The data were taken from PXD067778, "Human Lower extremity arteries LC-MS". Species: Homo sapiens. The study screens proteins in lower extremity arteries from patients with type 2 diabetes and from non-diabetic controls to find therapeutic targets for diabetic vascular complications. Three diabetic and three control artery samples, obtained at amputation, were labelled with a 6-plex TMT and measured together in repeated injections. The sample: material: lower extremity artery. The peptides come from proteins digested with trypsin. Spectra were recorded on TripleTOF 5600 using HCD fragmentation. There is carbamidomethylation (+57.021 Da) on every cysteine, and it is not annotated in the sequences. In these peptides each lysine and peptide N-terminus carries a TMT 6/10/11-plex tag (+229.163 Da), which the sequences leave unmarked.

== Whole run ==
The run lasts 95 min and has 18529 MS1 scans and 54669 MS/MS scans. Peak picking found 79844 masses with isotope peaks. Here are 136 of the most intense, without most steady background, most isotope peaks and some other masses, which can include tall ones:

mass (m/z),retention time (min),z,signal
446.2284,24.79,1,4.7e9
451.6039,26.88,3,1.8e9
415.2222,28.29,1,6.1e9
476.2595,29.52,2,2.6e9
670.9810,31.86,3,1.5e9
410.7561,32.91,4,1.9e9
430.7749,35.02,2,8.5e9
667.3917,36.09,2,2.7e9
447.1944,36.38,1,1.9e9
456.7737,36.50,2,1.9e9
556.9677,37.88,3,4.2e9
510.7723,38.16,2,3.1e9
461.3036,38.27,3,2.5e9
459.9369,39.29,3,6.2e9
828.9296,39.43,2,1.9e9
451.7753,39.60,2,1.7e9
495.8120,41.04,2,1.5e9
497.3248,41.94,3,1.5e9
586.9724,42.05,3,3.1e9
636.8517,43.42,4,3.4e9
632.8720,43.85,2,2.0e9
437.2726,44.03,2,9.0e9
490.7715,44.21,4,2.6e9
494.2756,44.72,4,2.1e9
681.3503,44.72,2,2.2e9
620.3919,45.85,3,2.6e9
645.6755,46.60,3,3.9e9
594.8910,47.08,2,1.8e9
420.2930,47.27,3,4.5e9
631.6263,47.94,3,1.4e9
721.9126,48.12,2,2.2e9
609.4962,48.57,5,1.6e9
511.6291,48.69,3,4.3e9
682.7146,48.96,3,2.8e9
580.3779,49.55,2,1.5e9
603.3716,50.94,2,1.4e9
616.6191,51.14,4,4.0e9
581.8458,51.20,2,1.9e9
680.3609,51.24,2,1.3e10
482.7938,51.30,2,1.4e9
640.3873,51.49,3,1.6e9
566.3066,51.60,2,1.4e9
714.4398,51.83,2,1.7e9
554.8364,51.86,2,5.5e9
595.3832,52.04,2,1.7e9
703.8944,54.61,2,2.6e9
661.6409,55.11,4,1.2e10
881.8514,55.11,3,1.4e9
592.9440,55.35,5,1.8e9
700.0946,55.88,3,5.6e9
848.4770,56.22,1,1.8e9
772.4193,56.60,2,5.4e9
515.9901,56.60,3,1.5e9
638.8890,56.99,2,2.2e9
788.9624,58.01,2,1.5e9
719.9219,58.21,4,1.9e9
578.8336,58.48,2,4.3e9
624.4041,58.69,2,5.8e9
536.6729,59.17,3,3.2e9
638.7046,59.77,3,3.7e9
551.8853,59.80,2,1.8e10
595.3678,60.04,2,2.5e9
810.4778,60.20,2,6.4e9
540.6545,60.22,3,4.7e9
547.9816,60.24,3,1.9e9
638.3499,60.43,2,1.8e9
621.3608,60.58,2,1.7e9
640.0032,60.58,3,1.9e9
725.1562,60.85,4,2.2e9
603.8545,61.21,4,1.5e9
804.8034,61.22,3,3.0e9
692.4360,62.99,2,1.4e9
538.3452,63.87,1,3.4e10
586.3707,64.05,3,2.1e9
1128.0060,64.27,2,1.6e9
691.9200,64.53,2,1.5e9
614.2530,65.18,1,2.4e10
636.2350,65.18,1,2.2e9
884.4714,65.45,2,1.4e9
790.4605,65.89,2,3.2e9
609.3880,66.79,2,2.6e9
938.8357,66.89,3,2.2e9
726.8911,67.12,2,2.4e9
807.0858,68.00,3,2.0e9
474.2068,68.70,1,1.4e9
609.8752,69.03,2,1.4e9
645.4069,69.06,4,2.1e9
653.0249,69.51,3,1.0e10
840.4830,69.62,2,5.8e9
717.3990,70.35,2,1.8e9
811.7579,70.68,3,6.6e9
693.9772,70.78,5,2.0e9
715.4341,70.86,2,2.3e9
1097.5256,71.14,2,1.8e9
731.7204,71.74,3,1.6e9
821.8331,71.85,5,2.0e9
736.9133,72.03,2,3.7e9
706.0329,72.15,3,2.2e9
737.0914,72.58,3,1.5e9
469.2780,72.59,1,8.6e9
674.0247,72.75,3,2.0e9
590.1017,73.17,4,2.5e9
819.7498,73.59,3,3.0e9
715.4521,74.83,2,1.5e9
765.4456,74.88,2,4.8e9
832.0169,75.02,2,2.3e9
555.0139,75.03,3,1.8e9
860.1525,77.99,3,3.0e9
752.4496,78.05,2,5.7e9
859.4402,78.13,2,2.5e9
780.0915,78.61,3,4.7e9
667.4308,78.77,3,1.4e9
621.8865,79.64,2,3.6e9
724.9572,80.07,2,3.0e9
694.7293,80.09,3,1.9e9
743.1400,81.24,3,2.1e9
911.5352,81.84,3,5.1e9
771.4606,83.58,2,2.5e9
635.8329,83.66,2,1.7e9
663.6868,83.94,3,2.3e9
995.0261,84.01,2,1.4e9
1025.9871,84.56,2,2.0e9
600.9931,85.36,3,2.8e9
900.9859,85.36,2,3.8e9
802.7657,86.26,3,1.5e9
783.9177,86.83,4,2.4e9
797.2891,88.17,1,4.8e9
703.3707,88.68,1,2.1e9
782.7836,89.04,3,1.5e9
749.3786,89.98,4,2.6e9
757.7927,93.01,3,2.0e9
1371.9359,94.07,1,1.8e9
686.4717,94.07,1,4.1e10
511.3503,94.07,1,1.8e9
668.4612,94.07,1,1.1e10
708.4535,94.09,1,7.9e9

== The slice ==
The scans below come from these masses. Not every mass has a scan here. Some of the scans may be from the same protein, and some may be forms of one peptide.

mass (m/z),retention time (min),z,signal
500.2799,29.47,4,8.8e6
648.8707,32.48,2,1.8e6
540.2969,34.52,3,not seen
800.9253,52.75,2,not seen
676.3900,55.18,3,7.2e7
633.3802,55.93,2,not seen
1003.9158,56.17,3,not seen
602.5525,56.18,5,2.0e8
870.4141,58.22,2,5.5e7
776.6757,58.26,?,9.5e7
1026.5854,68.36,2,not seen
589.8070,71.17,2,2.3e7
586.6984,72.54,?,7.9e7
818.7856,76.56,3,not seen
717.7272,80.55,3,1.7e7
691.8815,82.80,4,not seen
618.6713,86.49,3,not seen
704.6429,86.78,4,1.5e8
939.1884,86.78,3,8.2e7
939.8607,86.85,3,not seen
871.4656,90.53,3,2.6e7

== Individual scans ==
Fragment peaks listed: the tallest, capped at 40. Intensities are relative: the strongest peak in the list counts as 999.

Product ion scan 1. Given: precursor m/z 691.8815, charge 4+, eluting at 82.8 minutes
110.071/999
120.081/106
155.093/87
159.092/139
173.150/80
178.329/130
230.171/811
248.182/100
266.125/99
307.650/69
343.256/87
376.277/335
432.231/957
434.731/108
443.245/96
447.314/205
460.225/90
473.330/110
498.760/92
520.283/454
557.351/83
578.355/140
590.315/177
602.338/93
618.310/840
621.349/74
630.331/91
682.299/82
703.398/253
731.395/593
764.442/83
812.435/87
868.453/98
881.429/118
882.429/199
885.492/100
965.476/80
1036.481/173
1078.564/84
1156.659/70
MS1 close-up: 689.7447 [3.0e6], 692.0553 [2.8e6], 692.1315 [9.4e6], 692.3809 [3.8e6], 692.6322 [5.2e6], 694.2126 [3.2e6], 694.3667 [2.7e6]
Shortlist:
* SDWIHQLESEKFDLMAK (99%)
Matched peaks: 376.277 y1, 447.314 y2, 578.355 y3, 432.231 b2, 618.310 b3, 731.395 b4, 868.453 b5, 434.731 b5^2+, 498.760 b6^2+, 590.315 a3, 703.398 a4, 266.125 int HQ, 110.071 H immonium, 120.081 F immonium, 159.092 W immonium, 230.171 whole tag

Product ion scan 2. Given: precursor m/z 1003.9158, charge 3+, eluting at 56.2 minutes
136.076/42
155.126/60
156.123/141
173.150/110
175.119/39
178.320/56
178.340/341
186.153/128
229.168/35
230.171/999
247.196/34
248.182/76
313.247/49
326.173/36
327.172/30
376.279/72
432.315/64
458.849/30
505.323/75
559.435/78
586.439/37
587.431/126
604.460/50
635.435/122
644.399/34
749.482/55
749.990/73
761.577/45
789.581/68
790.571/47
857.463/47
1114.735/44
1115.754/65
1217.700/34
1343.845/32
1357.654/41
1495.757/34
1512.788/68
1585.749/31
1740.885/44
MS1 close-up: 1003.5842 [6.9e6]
Shortlist:
* KKPLDIDYMGEEQLREK with an M+1 precursor (70%)
* KKPLDIDYMGEEQ[Deamidated]LREK (20%)
Either deamidation, or the instrument picked a heavier isotope.
Matched peaks under the best match: 376.279 y1, 505.323 y2, 587.431 b1, 635.435 b5^2+, 749.482 b7^2+, 644.399 y3-NH3, 559.435 a1, 136.076 Y immonium, 230.171 whole tag, 749.990 b7^2+ M+1

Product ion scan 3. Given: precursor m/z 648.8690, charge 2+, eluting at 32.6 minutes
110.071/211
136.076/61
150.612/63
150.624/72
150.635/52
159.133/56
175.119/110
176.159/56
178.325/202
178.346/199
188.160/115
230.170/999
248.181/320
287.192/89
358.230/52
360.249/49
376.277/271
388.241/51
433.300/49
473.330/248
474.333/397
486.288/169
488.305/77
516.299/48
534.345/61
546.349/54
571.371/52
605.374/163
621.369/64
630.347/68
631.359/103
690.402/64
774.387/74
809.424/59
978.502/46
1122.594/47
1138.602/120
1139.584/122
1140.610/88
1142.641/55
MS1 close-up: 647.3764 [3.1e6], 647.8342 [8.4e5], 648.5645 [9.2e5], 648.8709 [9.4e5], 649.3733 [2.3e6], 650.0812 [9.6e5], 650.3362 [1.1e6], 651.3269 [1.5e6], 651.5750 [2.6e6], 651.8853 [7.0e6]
Shortlist:
* GTGANGSFK (85%)
Matched peaks: 376.277 y1, 287.192 b1, 388.241 b2, 516.299 b4, 630.347 b5, 774.387 b7, 360.249 a2, 488.305 a4, 230.170 whole tag

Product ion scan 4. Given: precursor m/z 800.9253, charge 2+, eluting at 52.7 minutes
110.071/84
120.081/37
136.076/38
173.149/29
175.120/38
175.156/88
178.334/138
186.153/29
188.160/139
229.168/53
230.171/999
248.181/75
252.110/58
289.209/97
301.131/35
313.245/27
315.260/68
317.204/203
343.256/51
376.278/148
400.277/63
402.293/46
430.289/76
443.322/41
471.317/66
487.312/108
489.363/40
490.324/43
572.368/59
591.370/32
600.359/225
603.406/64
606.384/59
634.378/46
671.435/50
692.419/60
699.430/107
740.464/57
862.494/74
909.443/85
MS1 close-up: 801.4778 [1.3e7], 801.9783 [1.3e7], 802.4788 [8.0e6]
Shortlist:
* SLGFCDTTNK (99%)
Matched peaks: 376.278 y1, 490.324 y2, 591.370 y3, 692.419 y4, 317.204 b1, 430.289 b2, 487.312 b3, 634.378 b4, 909.443 b6, 289.209 a1, 402.293 a2, 606.384 a4, 120.081 F immonium, 230.171 whole tag

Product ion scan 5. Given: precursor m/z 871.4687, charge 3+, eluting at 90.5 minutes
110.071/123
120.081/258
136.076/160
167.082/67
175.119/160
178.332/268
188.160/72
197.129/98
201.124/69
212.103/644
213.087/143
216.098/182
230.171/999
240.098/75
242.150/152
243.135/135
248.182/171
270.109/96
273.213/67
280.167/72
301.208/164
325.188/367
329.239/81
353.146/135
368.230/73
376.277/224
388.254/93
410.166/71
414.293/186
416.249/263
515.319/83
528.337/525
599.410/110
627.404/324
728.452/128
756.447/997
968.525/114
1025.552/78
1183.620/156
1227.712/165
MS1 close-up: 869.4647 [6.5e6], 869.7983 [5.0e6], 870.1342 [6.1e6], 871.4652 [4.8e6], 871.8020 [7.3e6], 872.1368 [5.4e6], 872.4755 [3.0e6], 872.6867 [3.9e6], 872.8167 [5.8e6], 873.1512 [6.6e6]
Shortlist:
* ALNVEPDGTGLTCSLAPNIISQL (90%)
Matched peaks: 301.208 b1, 414.293 b2, 528.337 b3, 627.404 b4, 756.447 b5, 968.525 b7, 1025.552 b8, 1183.620 b10, 242.150 y2-H2O, 243.135 y2-NH3, 273.213 a1, 599.410 a4, 728.452 a5, 216.098 int GTG, 270.109 int PDG, 325.188 int PNI, 230.171 whole tag

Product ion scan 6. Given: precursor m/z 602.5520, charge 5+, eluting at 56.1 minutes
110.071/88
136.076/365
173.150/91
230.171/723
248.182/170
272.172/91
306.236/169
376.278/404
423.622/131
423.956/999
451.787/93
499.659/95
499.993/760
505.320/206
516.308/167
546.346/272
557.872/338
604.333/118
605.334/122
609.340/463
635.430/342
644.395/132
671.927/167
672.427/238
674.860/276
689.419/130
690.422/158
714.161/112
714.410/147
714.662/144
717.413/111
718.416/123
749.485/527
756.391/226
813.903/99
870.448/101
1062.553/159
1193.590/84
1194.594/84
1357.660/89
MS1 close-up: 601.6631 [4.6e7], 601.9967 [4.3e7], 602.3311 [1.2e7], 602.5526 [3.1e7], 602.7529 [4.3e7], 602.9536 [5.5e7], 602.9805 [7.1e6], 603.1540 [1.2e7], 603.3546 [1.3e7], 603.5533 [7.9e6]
Shortlist:
* KKPLDIDYMGEEQLREK (99%)
Matched peaks: 376.278 y1, 505.320 y2, 451.787 y5^2+, 516.308 y6^2+, 609.340 y8^2+, 674.860 y9^2+, 756.391 y10^2+, 813.903 y11^2+, 870.448 y12^2+, 635.430 b5^2+, 423.956 b5^3+, 749.485 b7^2+, 499.993 b7^3+, 644.395 y3-NH3, 136.076 Y immonium, 230.171 whole tag

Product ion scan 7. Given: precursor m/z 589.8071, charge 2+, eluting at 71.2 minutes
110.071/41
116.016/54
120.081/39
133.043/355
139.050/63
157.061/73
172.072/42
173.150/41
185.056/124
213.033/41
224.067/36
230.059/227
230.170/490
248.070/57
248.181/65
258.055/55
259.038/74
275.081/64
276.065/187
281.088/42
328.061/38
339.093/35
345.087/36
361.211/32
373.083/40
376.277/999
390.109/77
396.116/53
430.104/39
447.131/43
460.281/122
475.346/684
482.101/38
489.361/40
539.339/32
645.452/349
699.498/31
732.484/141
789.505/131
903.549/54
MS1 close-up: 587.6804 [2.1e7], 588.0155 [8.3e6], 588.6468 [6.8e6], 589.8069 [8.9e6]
Shortlist: no peptide assigned

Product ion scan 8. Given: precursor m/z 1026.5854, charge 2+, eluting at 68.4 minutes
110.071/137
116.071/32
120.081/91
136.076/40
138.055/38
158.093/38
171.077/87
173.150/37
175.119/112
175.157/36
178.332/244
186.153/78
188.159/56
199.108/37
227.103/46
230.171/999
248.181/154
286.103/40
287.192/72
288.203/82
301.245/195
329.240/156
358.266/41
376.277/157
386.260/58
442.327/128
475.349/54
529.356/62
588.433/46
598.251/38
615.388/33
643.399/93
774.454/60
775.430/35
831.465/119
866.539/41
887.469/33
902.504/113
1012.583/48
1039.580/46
Shortlist:
* VLSNMGAHFGGYLVK with an M+1 precursor (99%)
Matched peaks: 376.277 y1, 475.349 y2, 588.433 y3, 329.240 b1, 442.327 b2, 529.356 b3, 643.399 b4, 774.454 b5, 831.465 b6, 902.504 b7, 1039.580 b8, 358.266 y1-H2O, 301.245 a1, 110.071 H immonium, 120.081 F immonium, 136.076 Y immonium, 230.171 whole tag

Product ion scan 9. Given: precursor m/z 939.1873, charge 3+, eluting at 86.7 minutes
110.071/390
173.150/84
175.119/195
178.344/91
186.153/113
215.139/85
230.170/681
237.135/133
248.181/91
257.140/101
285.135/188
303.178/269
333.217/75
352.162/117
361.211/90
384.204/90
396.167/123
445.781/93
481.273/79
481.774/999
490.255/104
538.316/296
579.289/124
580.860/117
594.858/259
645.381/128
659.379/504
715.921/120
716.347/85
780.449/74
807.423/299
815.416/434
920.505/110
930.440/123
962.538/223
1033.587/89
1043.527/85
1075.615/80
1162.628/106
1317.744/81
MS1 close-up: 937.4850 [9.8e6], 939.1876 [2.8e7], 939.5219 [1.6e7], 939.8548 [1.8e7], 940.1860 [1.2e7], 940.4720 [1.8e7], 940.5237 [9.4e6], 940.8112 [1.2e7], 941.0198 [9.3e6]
Shortlist:
* MEKDLLELQTLIDVHFEQR (99%)
Matched peaks: 175.119 y1, 303.178 y2, 579.289 y4, 716.347 y5, 815.416 y6, 930.440 y7, 1043.527 y8, 361.211 b1, 490.255 b2, 962.538 b4, 481.774 b4^2+, 1075.615 b5, 538.316 b5^2+, 594.858 b6^2+, 1317.744 b7, 659.379 b7^2+, 715.921 b8^2+, 333.217 a1, 215.139 int TL, 237.135 int VH, 257.140 int HF-CO, 285.135 int HF, 352.162 int DVH, 384.204 int VHF, 110.071 H immonium, 230.170 whole tag

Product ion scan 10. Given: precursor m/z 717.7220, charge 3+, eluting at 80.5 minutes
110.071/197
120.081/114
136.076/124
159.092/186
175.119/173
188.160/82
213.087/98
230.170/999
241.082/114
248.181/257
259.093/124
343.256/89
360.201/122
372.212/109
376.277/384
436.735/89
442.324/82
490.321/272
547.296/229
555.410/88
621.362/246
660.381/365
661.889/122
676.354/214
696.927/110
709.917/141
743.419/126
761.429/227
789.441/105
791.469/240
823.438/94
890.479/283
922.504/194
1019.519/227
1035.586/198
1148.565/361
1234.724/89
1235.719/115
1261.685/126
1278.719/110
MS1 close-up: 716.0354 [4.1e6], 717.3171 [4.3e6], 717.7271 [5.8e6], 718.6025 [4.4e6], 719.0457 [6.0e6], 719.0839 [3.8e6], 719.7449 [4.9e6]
Shortlist:
* SETITEEELVGLMNK (90%)
Matched peaks: 376.277 y1, 490.321 y2, 621.362 y3, 791.469 y5, 547.296 b3, 660.381 b4, 761.429 b5, 890.479 b6, 1019.519 b7, 1148.565 b8, 743.419 b5-H2O, 241.082 int EE-H2O, 259.093 int EE, 230.170 whole tag

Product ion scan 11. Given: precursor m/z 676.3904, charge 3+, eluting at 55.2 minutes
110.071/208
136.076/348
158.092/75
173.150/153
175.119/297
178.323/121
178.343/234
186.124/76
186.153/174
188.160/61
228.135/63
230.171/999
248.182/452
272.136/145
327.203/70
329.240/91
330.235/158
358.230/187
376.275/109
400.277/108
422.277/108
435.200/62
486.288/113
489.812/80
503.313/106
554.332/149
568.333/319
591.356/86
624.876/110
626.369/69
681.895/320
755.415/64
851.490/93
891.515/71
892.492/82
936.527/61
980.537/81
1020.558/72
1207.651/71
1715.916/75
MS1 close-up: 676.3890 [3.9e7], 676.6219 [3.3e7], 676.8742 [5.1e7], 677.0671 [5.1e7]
Shortlist:
* QQKYEINVLYNR with an M+1 precursor (99%)
Matched peaks: 175.119 y1, 891.515 y7, 1020.558 y8, 358.230 b1, 486.288 b2, 422.277 b3^2+, 568.333 b5^2+, 624.876 b6^2+, 681.895 b7^2+, 158.092 y1-NH3, 272.136 y2-NH3, 435.200 y3-NH3, 330.235 a1, 327.203 int INV, 136.076 Y immonium, 230.171 whole tag

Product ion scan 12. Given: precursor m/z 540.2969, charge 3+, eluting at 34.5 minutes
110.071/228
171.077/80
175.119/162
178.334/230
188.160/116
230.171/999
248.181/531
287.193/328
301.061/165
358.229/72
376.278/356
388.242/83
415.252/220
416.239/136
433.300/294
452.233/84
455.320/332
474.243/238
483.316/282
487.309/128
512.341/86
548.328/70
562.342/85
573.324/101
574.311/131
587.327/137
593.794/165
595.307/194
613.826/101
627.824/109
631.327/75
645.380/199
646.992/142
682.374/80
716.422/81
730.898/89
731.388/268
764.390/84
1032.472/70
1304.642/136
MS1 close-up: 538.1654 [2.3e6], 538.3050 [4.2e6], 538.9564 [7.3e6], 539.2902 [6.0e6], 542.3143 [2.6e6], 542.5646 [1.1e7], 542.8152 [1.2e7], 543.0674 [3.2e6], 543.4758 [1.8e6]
Shortlist:
* EDLCRAPDGK (90%)
Matched peaks: 376.278 y1, 433.300 y2, 548.328 y3, 645.380 y4, 716.422 y5, 573.324 y8^2+, 474.243 b2, 587.327 b3, 452.233 b5^2+, 593.794 b8^2+, 230.171 whole tag

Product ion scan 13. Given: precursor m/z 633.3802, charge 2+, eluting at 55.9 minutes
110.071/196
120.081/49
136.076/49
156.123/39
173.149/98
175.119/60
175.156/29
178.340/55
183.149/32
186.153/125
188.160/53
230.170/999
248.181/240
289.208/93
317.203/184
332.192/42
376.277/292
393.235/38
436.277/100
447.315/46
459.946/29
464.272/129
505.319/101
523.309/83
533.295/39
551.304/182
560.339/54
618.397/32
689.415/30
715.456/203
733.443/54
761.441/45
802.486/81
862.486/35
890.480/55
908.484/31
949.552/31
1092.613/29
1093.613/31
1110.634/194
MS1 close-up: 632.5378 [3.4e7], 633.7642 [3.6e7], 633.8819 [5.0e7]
Shortlist:
* SFSPLEK (99%)
Matched peaks: 376.277 y1, 505.319 y2, 618.397 y3, 715.456 y4, 802.486 y5, 949.552 y6, 317.203 b1, 464.272 b2, 551.304 b3, 761.441 b5, 890.480 b6, 393.235 y5-NH3^2+, 533.295 b3-H2O, 289.208 a1, 436.277 a2, 523.309 a3, 733.443 a5, 862.486 a6, 120.081 F immonium, 230.170 whole tag

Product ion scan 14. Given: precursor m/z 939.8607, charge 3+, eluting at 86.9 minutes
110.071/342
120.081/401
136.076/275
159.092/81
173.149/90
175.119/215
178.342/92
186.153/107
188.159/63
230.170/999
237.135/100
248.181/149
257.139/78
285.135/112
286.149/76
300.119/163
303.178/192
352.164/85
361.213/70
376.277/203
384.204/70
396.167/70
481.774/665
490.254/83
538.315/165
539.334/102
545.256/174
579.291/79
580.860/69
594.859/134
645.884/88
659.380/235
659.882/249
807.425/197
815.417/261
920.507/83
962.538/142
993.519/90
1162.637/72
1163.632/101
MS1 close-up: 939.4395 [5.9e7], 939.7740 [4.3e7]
Shortlist:
* MEKDLLELQTLIDVHFEQR with an M+2 precursor (99%)
Matched peaks: 175.119 y1, 303.178 y2, 579.291 y4, 815.417 y6, 361.213 b1, 490.254 b2, 962.538 b4, 481.774 b4^2+, 538.315 b5^2+, 594.859 b6^2+, 659.380 b7^2+, 286.149 y2-NH3, 237.135 int VH, 257.139 int HF-CO, 285.135 int HF, 352.164 int DVH, 384.204 int VHF, 110.071 H immonium, 120.081 F immonium, 230.170 whole tag, 659.882 b7^2+ M+1

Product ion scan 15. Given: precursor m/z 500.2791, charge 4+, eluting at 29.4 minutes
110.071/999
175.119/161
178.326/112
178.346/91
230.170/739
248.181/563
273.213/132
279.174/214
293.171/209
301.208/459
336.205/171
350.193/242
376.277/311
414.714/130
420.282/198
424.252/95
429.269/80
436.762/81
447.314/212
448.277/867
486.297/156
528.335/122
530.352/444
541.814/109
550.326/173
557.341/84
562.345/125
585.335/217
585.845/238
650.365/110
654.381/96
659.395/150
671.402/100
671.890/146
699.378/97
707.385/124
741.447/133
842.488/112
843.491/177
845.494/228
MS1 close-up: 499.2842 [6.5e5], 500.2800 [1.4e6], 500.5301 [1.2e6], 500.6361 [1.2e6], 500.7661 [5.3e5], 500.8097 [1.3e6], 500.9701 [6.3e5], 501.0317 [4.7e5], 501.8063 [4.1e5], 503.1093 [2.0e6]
Shortlist:
* AFHNEAQVNPERK (99%)
Matched peaks: 376.277 y1, 436.762 y5^2+, 486.297 y6^2+, 550.326 y7^2+, 585.845 y8^2+, 650.365 y9^2+, 707.385 y10^2+, 301.208 b1, 448.277 b2, 585.335 b3, 293.171 b3^2+, 699.378 b4, 350.193 b4^2+, 414.714 b5^2+, 741.447 y4-NH3, 541.814 y7-NH3^2+, 273.213 a1, 420.282 a2, 557.341 a3, 110.071 H immonium, 230.170 whole tag

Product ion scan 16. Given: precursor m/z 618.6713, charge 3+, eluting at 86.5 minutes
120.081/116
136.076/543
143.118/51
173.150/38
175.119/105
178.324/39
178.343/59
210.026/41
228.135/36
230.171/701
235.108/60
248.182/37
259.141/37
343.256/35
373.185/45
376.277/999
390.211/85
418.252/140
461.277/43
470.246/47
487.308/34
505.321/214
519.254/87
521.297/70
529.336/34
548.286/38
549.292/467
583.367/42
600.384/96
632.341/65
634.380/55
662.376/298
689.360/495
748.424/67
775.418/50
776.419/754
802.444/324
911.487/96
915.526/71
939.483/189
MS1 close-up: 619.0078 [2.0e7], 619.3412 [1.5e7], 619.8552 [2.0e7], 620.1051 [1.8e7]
Shortlist:
* STMINYLLGLENTR (99%)
Matched peaks: 175.119 y1, 390.211 y3, 519.254 y4, 632.341 y5, 689.360 y6, 802.444 y7, 915.526 y8, 418.252 b2, 549.292 b3, 662.376 b4, 776.419 b5, 939.483 b6, 259.141 y2-NH3, 373.185 y3-NH3, 521.297 a3, 634.380 a4, 748.424 a5, 911.487 a6, 228.135 int IN, 136.076 Y immonium, 230.171 whole tag

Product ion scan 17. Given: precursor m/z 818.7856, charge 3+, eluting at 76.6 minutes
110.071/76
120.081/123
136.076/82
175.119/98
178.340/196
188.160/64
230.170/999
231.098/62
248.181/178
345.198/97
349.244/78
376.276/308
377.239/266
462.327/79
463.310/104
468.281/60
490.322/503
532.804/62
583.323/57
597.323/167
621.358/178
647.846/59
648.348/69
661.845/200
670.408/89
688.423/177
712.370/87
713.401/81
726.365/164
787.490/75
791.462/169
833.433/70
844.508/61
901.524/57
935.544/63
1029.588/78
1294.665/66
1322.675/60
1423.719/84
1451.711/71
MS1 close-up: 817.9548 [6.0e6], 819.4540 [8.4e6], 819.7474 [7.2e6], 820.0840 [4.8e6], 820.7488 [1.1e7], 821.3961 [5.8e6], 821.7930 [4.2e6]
Compared with scan 10, this peptide measures about 303.19 Da heavier. The peaks in common include that scan's y1, y2, y3 and y5.
Shortlist:
* FRSETITEEELVGLMNK (99%)
Matched peaks: 376.276 y1, 490.322 y2, 621.358 y3, 791.462 y5, 377.239 b1, 532.804 b7^2+, 597.323 b8^2+, 1322.675 b9, 661.845 b9^2+, 1451.711 b10, 726.365 b10^2+, 833.433 b5-NH3, 349.244 a1, 231.098 int ET, 120.081 F immonium, 230.170 whole tag

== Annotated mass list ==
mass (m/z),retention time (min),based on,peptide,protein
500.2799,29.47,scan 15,AFHNEAQVNPERK,TCP1
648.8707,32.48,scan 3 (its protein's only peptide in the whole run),GTGANGSFK,H1-10 (rests on one peptide)
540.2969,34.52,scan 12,EDLCRAPDGK,C1QA
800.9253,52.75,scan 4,SLGFCDTTNK,C1QA
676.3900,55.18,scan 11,QQKYEINVLYNR with an M+1 precursor,TNNT1
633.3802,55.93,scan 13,SFSPLEK,SRL
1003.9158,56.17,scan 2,KKPLDIDYMGEEQLREK with an M+1 precursor (uncertain),a variant or close relative of TNNT1
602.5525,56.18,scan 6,KKPLDIDYMGEEQLREK,a variant or close relative of TNNT1
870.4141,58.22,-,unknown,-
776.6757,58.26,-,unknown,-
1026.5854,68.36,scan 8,VLSNMGAHFGGYLVK with an M+1 precursor,TNNT1
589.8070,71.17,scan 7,unknown,-
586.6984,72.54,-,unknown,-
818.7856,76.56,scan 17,FRSETITEEELVGLMNK,CBR1
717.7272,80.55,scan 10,SETITEEELVGLMNK,CBR1
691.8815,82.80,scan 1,SDWIHQLESEKFDLMAK,TNNT1
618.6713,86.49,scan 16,STMINYLLGLENTR,SRL
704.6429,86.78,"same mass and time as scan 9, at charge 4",MEKDLLELQTLIDVHFEQR,TNNT1
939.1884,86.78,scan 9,MEKDLLELQTLIDVHFEQR,TNNT1
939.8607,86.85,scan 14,MEKDLLELQTLIDVHFEQR with an M+2 precursor,TNNT1
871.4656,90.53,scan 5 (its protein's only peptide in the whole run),ALNVEPDGTGLTCSLAPNIISQL,PRDX5 (rests on one peptide)

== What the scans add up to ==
- Scans 1, 2, 6, 8, 9, 11 and 14: 5 peptides of Troponin T, slow skeletal muscle (TNNT1, P13805) or of its close relatives.
- Scans 4 and 12: 2 peptides of Complement C1q subcomponent subunit A (C1QA, P02745). These scans cover residues 23-32 and 186-195 of its 245 residues.
- Scans 10 and 17: 2 peptides of Carbonyl reductase [NADPH] 1 (CBR1, P16152). These scans cover residues 158-174 of its 277 residues.
- Scans 13 and 16: 2 peptides of Sarcalumenin (SRL, Q86TD4). These scans cover residues 107-120 and 158-164 of its 473 residues.